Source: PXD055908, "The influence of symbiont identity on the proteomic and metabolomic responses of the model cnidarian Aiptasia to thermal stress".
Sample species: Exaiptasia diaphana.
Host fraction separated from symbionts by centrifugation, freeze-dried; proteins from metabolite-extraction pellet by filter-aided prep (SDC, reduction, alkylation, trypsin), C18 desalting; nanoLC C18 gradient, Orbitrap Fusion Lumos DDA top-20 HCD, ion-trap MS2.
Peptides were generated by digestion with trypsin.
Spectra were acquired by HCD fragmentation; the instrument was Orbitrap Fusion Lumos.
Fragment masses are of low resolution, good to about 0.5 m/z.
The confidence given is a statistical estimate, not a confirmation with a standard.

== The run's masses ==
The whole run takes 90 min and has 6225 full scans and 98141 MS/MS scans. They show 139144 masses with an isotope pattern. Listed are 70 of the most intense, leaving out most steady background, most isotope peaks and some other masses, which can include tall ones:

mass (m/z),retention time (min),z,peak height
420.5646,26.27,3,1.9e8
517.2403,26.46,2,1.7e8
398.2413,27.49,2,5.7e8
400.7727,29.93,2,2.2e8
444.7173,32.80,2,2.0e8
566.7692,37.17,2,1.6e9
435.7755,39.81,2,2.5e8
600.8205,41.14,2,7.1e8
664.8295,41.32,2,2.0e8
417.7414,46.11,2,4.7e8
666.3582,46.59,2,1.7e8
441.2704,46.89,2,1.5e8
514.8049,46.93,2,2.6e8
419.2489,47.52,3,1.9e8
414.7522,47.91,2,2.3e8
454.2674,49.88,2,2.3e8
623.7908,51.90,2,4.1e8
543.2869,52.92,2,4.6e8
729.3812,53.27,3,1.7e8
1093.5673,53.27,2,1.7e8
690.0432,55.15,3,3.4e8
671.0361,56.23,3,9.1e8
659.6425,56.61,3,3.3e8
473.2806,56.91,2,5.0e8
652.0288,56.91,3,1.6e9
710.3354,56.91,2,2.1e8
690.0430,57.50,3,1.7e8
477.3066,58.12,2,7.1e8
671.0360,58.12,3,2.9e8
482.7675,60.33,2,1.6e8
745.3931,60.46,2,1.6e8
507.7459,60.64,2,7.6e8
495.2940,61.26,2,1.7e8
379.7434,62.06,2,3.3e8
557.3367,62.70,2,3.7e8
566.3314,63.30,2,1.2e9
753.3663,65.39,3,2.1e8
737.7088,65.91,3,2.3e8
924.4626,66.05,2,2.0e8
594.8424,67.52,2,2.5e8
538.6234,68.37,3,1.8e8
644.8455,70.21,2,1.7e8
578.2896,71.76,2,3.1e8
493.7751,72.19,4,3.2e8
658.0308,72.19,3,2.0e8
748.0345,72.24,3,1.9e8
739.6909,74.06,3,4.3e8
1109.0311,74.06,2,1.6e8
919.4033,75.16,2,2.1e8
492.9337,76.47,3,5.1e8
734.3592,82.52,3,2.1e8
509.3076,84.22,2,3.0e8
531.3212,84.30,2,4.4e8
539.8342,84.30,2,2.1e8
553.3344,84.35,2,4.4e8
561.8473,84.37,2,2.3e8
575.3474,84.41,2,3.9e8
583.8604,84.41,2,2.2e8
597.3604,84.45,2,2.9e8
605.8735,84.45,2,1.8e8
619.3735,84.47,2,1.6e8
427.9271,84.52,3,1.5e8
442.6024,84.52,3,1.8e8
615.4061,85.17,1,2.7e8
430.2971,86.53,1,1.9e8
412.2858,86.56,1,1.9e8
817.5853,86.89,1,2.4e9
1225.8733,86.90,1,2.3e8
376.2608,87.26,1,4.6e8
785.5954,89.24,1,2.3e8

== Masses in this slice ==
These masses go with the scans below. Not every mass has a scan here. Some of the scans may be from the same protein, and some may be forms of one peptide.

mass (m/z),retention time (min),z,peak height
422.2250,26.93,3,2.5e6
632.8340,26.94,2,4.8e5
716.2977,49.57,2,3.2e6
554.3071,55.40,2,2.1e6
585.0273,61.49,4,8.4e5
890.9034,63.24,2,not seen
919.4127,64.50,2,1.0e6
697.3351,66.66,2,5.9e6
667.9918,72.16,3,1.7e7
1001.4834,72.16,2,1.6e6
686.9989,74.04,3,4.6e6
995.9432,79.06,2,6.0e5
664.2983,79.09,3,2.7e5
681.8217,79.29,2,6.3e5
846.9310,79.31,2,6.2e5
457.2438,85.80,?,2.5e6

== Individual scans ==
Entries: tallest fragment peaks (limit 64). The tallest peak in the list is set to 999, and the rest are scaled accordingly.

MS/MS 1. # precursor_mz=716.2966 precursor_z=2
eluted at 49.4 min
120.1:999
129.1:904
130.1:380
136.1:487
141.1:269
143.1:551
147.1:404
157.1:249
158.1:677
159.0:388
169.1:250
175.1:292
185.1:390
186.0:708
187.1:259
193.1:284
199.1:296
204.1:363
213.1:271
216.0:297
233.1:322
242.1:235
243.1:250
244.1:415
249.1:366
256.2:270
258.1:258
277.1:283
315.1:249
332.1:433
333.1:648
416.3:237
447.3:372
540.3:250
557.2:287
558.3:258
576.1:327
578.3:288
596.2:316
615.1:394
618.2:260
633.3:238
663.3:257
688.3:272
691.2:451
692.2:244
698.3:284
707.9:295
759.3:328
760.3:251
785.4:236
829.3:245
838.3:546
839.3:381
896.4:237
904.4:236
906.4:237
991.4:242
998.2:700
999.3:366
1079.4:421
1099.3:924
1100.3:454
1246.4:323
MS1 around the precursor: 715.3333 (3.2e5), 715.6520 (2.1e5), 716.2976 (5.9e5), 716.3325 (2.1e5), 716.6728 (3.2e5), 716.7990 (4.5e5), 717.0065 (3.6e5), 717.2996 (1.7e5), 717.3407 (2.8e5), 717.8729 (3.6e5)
Assigned peaks: 147.1 = y1 +K | 204.1 = y2 +G | 332.1 = y4 +GA | 447.3 = y5 +D | 576.1 = y6 +E | 691.2 = y7 +D | 838.3 = y8 +F | 998.2 = y9 +C[Carbamidomethyl] | 1099.3 = y10 +T | 1246.4 = y11 +F | 186.0 = b2 +NA | 333.1 = b3 +F | 129.1 = y1-H2O | 258.1 = y3-NH3 | 169.1 = b2-NH3 | 416.3 = b4-H2O | 158.1 = a2 | 315.1 = b3-H2O or y4-NH3 | 120.1 = F immonium | 692.2 = y7+i | 839.3 = y8+i | 999.3 = y9+i
Interpretation: NAFTC[Carbamidomethyl]FDEDGAGK
Conf.: 99%
Source protein: EF-hand domain-containing protein (A0A913XCD3)

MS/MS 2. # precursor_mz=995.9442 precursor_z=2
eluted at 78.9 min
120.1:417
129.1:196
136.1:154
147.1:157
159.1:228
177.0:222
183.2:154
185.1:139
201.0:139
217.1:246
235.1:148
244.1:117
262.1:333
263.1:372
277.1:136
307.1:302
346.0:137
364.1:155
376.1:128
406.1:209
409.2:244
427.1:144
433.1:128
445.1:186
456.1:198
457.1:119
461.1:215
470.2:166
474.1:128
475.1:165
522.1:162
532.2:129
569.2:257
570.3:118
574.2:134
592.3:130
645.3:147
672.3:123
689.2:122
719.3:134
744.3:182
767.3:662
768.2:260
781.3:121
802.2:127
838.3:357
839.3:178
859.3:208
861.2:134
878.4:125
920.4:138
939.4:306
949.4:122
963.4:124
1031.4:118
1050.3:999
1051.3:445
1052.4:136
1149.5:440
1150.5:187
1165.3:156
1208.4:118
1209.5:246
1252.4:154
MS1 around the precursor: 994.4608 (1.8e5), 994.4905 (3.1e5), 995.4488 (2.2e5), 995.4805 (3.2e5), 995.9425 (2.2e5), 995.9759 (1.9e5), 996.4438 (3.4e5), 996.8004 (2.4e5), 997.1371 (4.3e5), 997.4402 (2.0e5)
Assigned peaks: 147.1 = y1 +K | 307.1 = y2 +C[Carbamidomethyl] | 406.1 = y3 +V | 569.2 = y4 +Y | 767.3 = y6 +PT | 838.3 = y7 +A | 1050.3 = y9 +PD | 1165.3 = y10 +D | 1252.4 = y11 +S | 263.1 = b2 +FD | 376.1 = b3 +L | 592.3 = b5 +SE | 129.1 = y1-H2O | 445.1 = b4-H2O | 574.2 = b5-H2O | 235.1 = a2 | 136.1 = Y immonium | 570.3 = y4+i | 768.2 = y6+i | 839.3 = y7+i | 1051.3 = y9+i
Interpretation: FDLSEFSDPDAPTYVC[Carbamidomethyl]K
Conf.: 99%
Source protein: MACPF domain-containing protein (A0A913YH92)

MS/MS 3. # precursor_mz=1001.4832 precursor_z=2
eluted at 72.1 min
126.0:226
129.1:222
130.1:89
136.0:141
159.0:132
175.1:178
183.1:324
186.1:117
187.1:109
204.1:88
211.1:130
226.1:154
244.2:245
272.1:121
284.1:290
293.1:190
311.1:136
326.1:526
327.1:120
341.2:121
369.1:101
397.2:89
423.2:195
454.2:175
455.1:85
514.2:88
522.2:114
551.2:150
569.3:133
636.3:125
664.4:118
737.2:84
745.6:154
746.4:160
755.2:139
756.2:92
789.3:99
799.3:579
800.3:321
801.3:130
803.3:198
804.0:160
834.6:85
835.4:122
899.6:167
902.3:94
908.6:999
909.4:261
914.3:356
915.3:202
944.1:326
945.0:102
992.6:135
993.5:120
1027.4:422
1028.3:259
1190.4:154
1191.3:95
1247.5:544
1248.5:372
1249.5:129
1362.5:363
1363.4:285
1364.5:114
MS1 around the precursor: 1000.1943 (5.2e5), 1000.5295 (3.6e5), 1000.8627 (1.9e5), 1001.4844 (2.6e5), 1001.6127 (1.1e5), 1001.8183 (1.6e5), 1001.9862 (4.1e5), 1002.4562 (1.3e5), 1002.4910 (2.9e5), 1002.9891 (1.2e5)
Assigned peaks: 175.1 = y1 +R | 423.2 = y3 +FT | 522.2 = y4 +V | 636.3 = y5 +N | 799.3 = y6 +Y | 914.3 = y7 +D | 1027.4 = y8 +L | 514.2 = y8^2 | 1190.4 = y9 +Y | 1247.5 = y10 +G | 1362.5 = y11 +D | 803.3 = y13^2 +DK | 908.6 = y15^2 +PI | 944.1 = y16^2 +A | 284.1 = b3 +DAP | 397.2 = b4 +I | 755.2 = b7 +DKD | 737.2 = b7-H2O | 159.0 = a2 | 369.1 = a4 | 992.6 = p-H2O^2 | 136.0 = Y immonium | 800.3 = y6+i | 915.3 = y7+i | 1028.3 = y8+i | 1191.3 = y9+i | 1248.5 = y10+i | 1363.4 = y11+i
Interpretation: DAPIDKDGYLDYNVFTR
Conf.: 99%
Source protein: EF-hand domain-containing protein (A0A913XCD3)

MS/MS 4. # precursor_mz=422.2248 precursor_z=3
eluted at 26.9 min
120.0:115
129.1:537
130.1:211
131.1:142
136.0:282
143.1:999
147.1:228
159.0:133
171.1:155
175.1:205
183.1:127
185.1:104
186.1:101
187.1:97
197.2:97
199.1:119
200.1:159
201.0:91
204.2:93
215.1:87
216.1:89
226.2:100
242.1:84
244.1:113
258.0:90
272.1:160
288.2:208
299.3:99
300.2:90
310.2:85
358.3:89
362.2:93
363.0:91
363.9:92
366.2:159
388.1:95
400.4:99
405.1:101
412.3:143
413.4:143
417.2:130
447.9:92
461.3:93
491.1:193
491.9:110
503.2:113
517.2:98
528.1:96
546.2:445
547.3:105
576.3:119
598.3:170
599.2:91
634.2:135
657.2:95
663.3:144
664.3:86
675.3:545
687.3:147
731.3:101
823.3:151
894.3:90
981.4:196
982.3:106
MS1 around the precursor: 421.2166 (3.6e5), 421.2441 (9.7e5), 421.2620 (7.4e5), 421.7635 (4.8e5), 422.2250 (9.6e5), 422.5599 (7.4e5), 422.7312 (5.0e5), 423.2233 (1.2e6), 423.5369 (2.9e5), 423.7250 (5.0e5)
Assigned peaks: 147.1 = y1 +K | 362.2 = y3 +SK | 461.3 = y4 +V | 576.3 = y5 +D | 663.3 = y6 +S | 823.3 = y7 +C[Carbamidomethyl] | 412.3 = y7^2 | 894.3 = y8 +A | 447.9 = y8^2 | 981.4 = y9 +S | 491.1 = y9^2 | 171.1 = b2 +LG | 129.1 = y1-H2O | 143.1 = a2 | 982.3 = y9+i
Interpretation: LGISAC[Carbamidomethyl]SDVSKK
Conf.: 99%
Source protein: MACPF domain-containing protein (A0A913YH92)

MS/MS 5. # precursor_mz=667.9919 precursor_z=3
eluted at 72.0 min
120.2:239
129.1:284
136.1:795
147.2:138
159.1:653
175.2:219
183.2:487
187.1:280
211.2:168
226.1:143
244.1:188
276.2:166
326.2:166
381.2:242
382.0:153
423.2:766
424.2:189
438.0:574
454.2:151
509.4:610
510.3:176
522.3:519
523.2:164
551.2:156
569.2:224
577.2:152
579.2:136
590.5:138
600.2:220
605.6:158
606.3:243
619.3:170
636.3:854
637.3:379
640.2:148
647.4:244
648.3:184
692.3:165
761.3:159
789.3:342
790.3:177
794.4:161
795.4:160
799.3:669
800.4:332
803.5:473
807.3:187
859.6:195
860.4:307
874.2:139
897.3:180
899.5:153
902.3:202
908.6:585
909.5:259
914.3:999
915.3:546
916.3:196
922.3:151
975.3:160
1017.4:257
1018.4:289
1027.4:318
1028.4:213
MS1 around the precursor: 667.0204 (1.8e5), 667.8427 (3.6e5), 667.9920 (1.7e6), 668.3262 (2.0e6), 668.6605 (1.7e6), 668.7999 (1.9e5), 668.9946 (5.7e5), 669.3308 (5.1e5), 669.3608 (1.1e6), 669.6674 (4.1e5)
The same neutral mass as scan 3, at another charge and at about the same time. The peaks in common include scan 3's y1, y3, y4, y5, y6, y8, y13^2 and y15^2.
Assigned peaks: 175.2 = y1 +R | 276.2 = y2 +T | 423.2 = y3 +F | 522.3 = y4 +V | 636.3 = y5 +N | 799.3 = y6 +Y | 1027.4 = y8 +LD | 803.5 = y13^2 | 860.4 = y14^2 +I | 908.6 = y15^2 +P | 187.1 = b2 +DA | 640.2 = b6 | 619.3 = y5-NH3 | 899.5 = y15-H2O^2 | 159.1 = a2 | 914.3 = y7 or b16^2 | 120.2 = F immonium | 136.1 = Y immonium | 424.2 = y3+i | 523.2 = y4+i | 637.3 = y5+i | 800.4 = y6+i | 1028.4 = y8+i
Interpretation: DAPIDKDGYLDYNVFTR
Conf.: 99%
Source protein: EF-hand domain-containing protein (A0A913XCD3)

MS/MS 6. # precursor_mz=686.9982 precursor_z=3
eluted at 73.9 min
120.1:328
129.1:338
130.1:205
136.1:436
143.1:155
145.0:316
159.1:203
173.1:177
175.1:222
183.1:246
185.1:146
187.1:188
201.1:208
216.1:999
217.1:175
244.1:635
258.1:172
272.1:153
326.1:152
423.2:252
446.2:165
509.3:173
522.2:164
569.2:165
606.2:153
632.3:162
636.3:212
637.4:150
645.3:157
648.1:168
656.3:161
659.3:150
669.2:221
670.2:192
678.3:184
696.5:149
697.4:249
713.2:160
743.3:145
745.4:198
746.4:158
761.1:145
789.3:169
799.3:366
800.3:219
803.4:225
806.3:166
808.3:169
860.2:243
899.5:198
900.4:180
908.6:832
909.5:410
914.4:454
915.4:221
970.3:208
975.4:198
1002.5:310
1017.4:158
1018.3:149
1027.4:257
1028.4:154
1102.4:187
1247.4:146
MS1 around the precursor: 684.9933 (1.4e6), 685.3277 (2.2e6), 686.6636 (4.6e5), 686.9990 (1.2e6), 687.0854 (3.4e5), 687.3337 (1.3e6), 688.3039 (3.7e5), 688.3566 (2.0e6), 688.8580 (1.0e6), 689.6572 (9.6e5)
Compared with scan 5, the neutral mass is about 57.02 Da heavier. Shared peaks include scan 5's y3, y4, y5, y6, y8, y13^2, y14^2 and y15^2. Moved by the same mass: scan 5's b2 to 244.1, b6 to 697.4.
Assigned peaks: 175.1 = y1 +R | 423.2 = y3 +FT | 522.2 = y4 +V | 636.3 = y5 +N | 799.3 = y6 +Y | 914.4 = y7 +D | 1027.4 = y8 +L | 1247.4 = y10 +GY | 803.4 = y13^2 +DKD | 860.2 = y14^2 +I | 908.6 = y15^2 +P | 606.2 = y15^3 | 173.1 = b1 +[Carbamidomethyl]-D | 244.1 = b2 +A | 569.2 = b5 +PID | 697.4 = b6 +K | 258.1 = y2-H2O | 145.0 = a1 | 216.1 = a2 | 120.1 = F immonium | 136.1 = Y immonium | 800.3 = y6+i | 915.4 = y7+i | 1028.4 = y8+i
Interpretation: [Carbamidomethyl]-DAPIDKDGYLDYNVFTR
Conf.: 80%
Also possible: D[Carbamidomethyl]APIDKDGYLDYNVFTR, 10%
Positional isomers that this scan does not fully resolve.
Source protein: EF-hand domain-containing protein (A0A913XCD3)

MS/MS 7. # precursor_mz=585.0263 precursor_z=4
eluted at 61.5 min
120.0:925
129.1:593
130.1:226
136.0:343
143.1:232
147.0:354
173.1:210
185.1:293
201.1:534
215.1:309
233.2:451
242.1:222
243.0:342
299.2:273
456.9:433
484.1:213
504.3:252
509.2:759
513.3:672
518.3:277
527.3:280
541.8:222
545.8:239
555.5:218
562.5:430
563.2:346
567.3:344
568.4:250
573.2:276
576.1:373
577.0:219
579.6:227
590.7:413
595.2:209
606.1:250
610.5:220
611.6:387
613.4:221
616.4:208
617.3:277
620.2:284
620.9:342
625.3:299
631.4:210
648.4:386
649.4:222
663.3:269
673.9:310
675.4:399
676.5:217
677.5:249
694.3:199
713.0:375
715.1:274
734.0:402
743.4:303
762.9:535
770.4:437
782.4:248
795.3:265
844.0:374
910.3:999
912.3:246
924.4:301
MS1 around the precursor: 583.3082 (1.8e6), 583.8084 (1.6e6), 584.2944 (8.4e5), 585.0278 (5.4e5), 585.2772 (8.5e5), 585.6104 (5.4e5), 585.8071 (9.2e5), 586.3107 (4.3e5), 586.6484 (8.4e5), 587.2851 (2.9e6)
Assigned peaks: 147.0 = y1 +K | 617.3 = y5 | 562.5 = y10^2 | 590.7 = y11^2 +G | 648.4 = y12^2 +D | 713.0 = y13^2 +E | 770.4 = y14^2 +D | 844.0 = y15^2 +F | 563.2 = y15^3 | 924.4 = y16^2 +C[Carbamidomethyl] | 616.4 = y16^3 | 243.0 = b2 +[Carbamidomethyl]-NA | 129.1 = y1-H2O | 242.1 = y2-H2O | 215.1 = a2 | 120.0 = F immonium
Interpretation: [Carbamidomethyl]-NAFTC[Carbamidomethyl]FDEDGAGKIHEEVLK
Conf.: 55%
Also possible: none of these, 45%
Source protein: EF-hand domain-containing protein (A0A913XCD3), if the peptide is right

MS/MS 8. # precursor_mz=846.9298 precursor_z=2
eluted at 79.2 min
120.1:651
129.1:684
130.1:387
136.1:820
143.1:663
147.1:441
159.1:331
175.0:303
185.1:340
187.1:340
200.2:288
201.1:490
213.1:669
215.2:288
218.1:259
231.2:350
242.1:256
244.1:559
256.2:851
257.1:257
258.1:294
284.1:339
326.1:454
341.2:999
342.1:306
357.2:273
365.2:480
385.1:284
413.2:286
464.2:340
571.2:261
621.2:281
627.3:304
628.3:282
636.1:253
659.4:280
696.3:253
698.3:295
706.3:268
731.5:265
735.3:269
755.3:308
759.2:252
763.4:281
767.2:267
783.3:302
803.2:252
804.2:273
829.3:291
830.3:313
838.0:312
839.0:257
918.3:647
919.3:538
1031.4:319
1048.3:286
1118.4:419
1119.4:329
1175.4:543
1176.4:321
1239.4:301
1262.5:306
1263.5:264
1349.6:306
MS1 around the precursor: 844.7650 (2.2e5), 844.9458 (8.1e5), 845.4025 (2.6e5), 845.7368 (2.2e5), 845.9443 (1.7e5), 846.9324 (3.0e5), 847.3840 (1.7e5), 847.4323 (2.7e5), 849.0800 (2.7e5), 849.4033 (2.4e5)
Assigned peaks: 147.1 = y1 +K | 218.1 = y2 +A | 365.2 = y3 +F | 464.2 = y4 +V | 627.3 = y5 +Y | 755.3 = y6 +Q | 918.3 = y7 +Y | 1031.4 = y8 +I | 1118.4 = y9 +S | 1262.5 = y11 +GS | 1349.6 = y12 +S | 231.2 = b2 +ET | 129.1 = y1-H2O | 200.2 = y2-H2O | 213.1 = b2-H2O | 326.1 = b3-H2O | 413.2 = b4-H2O | 1048.3 = b10-H2O | 838.0 = p-H2O^2 | 120.1 = F immonium | 136.1 = Y immonium | 1119.4 = y9+i | 1263.5 = y11+i
Interpretation: ETLSGSSIYQYVFAK
Conf.: 99%
Source protein: MACPF domain-containing protein (A0A913YH92)

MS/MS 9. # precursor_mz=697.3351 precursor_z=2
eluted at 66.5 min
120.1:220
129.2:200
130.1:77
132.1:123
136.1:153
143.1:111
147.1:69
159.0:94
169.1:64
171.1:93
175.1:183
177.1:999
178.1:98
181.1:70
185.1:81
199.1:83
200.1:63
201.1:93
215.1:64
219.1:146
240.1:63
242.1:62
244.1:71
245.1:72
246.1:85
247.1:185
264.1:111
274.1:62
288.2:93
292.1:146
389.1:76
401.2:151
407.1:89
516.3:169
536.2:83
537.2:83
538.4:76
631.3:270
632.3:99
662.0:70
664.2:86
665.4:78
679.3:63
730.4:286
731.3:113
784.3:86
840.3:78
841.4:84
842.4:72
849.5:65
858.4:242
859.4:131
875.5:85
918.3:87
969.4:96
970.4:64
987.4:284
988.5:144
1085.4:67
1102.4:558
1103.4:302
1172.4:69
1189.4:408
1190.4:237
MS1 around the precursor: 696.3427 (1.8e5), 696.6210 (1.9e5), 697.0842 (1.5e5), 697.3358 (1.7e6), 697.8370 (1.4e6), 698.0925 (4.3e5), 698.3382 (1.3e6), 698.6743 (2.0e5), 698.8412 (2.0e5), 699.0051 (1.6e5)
Assigned peaks: 175.1 = y1 +R | 288.2 = y2 +L | 401.2 = y3 +I | 516.3 = y4 +D | 631.3 = y5 +D | 730.4 = y6 +V | 858.4 = y7 +Q | 987.4 = y8 +E | 1102.4 = y9 +D | 1189.4 = y10 +S | 292.1 = b2 +[Carbamidomethyl]-FS | 407.1 = b3 +D | 536.2 = b4 +E | 664.2 = b5 +Q | 840.3 = y7-H2O | 841.4 = y7-NH3 | 969.4 = y8-H2O | 1085.4 = y9-NH3 | 1172.4 = y10-NH3 | 274.1 = b2-H2O | 389.1 = b3-H2O | 177.1 = a1 | 264.1 = a2 | 120.1 = F immonium | 632.3 = y5+i | 731.3 = y6+i | 859.4 = y7+i | 988.5 = y8+i | 1103.4 = y9+i | 1190.4 = y10+i
Interpretation: [Carbamidomethyl]-FSDEQVDDILR
Conf.: 85%
Also possible: none of these, 15%
Source protein: EF-hand domain-containing protein (A0A913XCD3)

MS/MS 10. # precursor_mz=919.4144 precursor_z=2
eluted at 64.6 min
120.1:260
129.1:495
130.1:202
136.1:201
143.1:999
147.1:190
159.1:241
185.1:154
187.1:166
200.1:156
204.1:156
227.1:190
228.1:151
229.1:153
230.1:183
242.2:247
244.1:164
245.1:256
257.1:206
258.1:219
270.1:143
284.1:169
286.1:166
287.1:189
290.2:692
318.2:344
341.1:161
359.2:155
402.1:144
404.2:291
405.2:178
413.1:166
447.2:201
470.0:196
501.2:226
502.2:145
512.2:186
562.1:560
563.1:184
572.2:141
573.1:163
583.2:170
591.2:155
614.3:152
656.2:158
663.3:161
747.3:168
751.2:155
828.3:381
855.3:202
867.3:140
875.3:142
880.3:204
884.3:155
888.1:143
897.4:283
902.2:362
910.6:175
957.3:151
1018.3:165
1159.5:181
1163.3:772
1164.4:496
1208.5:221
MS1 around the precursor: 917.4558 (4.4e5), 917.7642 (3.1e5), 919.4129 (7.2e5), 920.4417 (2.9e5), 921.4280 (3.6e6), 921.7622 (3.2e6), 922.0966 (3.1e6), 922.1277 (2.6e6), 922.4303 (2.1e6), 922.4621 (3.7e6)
Assigned peaks: 147.1 = y1 +K | 591.2 = y5 | 751.2 = y6 +C[Carbamidomethyl] | 880.3 = y7 +E | 1163.3 = y10 +PAD | 318.2 = b2 +[Carbamidomethyl]-IF | 447.2 = b3 +E | 562.1 = b4 +D | 129.1 = y1-H2O | 244.1 = y2-H2O | 245.1 = y2-NH3 | 143.1 = a1 | 290.2 = a2 | 573.1 = y5-H2O or y10-H2O^2 | 910.6 = p-H2O^2 | 120.1 = F immonium | 563.1 = b4+i | 1164.4 = y10+i
Interpretation: [Carbamidomethyl]-IFEDLPADEC[Carbamidomethyl]TIDDK
Conf.: 70%
Also possible: none of these, 30%
Source protein: MACPF domain-containing protein (A0A913YH92), if the peptide is right

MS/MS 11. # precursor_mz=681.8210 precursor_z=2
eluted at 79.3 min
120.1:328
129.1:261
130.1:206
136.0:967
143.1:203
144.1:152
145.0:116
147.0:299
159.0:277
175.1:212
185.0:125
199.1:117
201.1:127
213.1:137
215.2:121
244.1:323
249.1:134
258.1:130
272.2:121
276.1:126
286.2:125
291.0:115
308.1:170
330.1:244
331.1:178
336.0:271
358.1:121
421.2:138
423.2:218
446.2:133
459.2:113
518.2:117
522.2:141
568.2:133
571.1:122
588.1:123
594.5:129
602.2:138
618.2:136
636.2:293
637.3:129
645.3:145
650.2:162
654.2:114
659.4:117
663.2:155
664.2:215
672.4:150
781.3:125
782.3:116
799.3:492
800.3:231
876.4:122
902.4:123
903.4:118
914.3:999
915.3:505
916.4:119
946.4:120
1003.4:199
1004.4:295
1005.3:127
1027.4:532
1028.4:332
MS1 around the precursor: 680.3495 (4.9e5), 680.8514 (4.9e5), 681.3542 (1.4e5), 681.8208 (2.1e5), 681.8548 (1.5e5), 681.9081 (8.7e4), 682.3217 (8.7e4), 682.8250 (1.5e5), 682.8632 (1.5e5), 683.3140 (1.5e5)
Compared with scan 3, the neutral mass is about 639.32 Da lighter. The peaks in common include that scan's y1, y3, y4, y5, y6, y7 and y8.
Assigned peaks: 175.1 = y1 +R | 276.1 = y2 +T | 423.2 = y3 +F | 522.2 = y4 +V | 636.2 = y5 +N | 799.3 = y6 +Y | 914.3 = y7 +D | 1027.4 = y8 +L | 336.0 = b3 +DGY | 258.1 = y2-H2O | 618.2 = y5-H2O | 781.3 = y6-H2O | 308.1 = a3 | 421.2 = a4 | 120.1 = F immonium | 136.0 = Y immonium | 637.3 = y5+i | 800.3 = y6+i | 915.3 = y7+i | 1028.4 = y8+i
Interpretation: DGYLDYNVFTR
Conf.: 99%
Source protein: EF-hand domain-containing protein (A0A913XCD3)

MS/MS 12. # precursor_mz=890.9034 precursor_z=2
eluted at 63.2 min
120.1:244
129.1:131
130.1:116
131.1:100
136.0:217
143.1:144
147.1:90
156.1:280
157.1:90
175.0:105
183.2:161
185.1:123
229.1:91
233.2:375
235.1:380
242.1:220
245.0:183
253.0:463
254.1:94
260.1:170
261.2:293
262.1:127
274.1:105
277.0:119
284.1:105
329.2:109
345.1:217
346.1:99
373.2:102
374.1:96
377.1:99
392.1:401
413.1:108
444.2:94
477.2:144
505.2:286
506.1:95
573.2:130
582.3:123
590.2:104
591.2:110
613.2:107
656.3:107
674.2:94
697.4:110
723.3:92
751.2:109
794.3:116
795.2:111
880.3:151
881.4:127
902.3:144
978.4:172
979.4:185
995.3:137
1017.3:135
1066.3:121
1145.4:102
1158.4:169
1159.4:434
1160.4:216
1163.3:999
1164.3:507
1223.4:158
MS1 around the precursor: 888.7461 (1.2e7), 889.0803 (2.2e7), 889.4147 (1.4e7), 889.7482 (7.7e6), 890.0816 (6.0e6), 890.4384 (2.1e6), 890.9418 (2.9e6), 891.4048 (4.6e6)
Assigned peaks: 147.1 = y1 +K | 377.1 = y3 +DD | 591.2 = y5 +TI | 751.2 = y6 +C[Carbamidomethyl] | 880.3 = y7 +E | 995.3 = y8 +D | 1066.3 = y9 +A | 1163.3 = y10 +P | 582.3 = y10^2 | 261.2 = b2 +IF | 505.2 = b4 +ED | 245.0 = y2-NH3 | 697.4 = b6-H2O | 233.2 = a2 | 477.2 = a4 | 590.2 = a5 | 573.2 = y5-H2O or y10-H2O^2 | 120.1 = F immonium | 506.1 = b4+i | 1164.3 = y10+i
Interpretation: IFEDLPADEC[Carbamidomethyl]TIDDK
Conf.: 99%
Source protein: MACPF domain-containing protein (A0A913YH92)

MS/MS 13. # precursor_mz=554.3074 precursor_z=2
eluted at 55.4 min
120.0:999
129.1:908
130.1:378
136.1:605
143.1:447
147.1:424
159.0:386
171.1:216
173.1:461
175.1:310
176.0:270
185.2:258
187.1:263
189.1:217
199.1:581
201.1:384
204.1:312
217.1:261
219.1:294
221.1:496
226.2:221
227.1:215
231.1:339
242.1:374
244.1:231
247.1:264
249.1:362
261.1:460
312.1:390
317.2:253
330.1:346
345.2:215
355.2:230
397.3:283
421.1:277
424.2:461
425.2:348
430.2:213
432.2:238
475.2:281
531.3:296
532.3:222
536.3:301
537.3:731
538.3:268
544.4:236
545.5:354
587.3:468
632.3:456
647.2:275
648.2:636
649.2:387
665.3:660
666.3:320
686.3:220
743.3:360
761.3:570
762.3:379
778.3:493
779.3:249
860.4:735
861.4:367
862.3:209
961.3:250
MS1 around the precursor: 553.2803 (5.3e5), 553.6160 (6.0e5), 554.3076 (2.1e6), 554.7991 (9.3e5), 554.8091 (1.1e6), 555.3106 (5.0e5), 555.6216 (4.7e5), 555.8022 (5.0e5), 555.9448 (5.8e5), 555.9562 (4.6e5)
Assigned peaks: 147.1 = y1 +K | 261.1 = y2 +N | 424.2 = y3 +Y | 537.3 = y4 +L | 665.3 = y5 +Q | 778.3 = y6 +I | 217.1 = b2 +ES | 330.1 = b3 +L | 244.1 = y2-NH3 | 312.1 = b3-H2O | 189.1 = a2 | 545.5 = p-H2O^2 | 136.1 = Y immonium | 538.3 = y4+i | 666.3 = y5+i | 779.3 = y6+i
Interpretation: ESLIQLYNK
Conf.: 99%
Source protein: NADH dehydrogenase [ubiquinone] 1 alpha subcomplex subunit 5 (A0A913XGW8)

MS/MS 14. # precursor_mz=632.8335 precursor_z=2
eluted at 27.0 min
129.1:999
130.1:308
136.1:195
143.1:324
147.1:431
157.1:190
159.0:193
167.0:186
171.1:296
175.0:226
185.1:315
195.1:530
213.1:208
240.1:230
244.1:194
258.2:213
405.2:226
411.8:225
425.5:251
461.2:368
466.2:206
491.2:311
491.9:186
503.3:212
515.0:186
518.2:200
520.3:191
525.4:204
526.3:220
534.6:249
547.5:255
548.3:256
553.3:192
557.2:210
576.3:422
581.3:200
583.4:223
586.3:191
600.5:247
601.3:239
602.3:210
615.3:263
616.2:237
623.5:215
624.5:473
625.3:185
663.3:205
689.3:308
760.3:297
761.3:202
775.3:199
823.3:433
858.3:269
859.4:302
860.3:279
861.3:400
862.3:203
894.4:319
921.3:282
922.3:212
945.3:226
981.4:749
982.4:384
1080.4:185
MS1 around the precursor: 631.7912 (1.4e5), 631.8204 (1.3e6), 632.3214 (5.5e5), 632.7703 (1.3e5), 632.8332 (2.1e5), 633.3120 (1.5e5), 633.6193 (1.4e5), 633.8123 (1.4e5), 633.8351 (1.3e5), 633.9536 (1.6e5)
Same neutral mass as scan 4, in a different charge state and at about the same time. The peaks in common include that scan's y1, y4, y5, y6, y7, y8, y9 and y9^2.
Assigned peaks: 147.1 = y1 +K | 461.2 = y4 +VSK | 576.3 = y5 +D | 663.3 = y6 +S | 823.3 = y7 +C[Carbamidomethyl] | 894.4 = y8 +A | 981.4 = y9 +S | 491.2 = y9^2 | 171.1 = b2 +LG | 689.3 = b7 | 129.1 = y1-H2O | 258.2 = y2-NH3 | 143.1 = a2 | 982.4 = y9+i
Interpretation: LGISAC[Carbamidomethyl]SDVSKK
Conf.: 99%
Source protein: MACPF domain-containing protein (A0A913YH92)

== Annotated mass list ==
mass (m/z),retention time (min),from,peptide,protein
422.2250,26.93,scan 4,LGISAC[Carbamidomethyl]SDVSKK,MACPF domain-containing protein (A0A913YH92)
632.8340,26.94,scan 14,LGISAC[Carbamidomethyl]SDVSKK,MACPF domain-containing protein (A0A913YH92)
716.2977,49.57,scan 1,NAFTC[Carbamidomethyl]FDEDGAGK,EF-hand domain-containing protein (A0A913XCD3)
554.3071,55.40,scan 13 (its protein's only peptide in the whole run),ESLIQLYNK,NADH dehydrogenase [ubiquinone] 1 alpha subcomplex subunit 5 (A0A913XGW8) (rests on one peptide)
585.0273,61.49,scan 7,[Carbamidomethyl]-NAFTC[Carbamidomethyl]FDEDGAGKIHEEVLK (uncertain),"EF-hand domain-containing protein (A0A913XCD3), if the peptide is right"
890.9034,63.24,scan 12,IFEDLPADEC[Carbamidomethyl]TIDDK,MACPF domain-containing protein (A0A913YH92)
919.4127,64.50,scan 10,[Carbamidomethyl]-IFEDLPADEC[Carbamidomethyl]TIDDK (uncertain),"MACPF domain-containing protein (A0A913YH92), if the peptide is right"
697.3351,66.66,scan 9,[Carbamidomethyl]-FSDEQVDDILR,EF-hand domain-containing protein (A0A913XCD3)
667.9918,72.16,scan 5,DAPIDKDGYLDYNVFTR,EF-hand domain-containing protein (A0A913XCD3)
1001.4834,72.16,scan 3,DAPIDKDGYLDYNVFTR,EF-hand domain-containing protein (A0A913XCD3)
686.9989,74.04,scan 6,[Carbamidomethyl]-DAPIDKDGYLDYNVFTR (site uncertain),EF-hand domain-containing protein (A0A913XCD3)
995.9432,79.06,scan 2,FDLSEFSDPDAPTYVC[Carbamidomethyl]K,MACPF domain-containing protein (A0A913YH92)
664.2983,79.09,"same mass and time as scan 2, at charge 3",FDLSEFSDPDAPTYVC[Carbamidomethyl]K,MACPF domain-containing protein (A0A913YH92)
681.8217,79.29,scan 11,DGYLDYNVFTR,EF-hand domain-containing protein (A0A913XCD3)
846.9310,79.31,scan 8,ETLSGSSIYQYVFAK,MACPF domain-containing protein (A0A913YH92)
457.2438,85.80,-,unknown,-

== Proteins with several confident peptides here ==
- Scans 1, 3, 5, 6, 9 and 11: 4 peptides of EF-hand domain-containing protein (A0A913XCD3). These scans cover residues 104-116 and 133-160 of its 171 residues. Scan 7 may belong here too.
- Scans 2, 4, 8, 12 and 14: 4 peptides of MACPF domain-containing protein (A0A913YH92). These scans cover residues 64-78, 200-214, 241-252 and 355-371 of its 496 residues. Scan 10 may belong here too.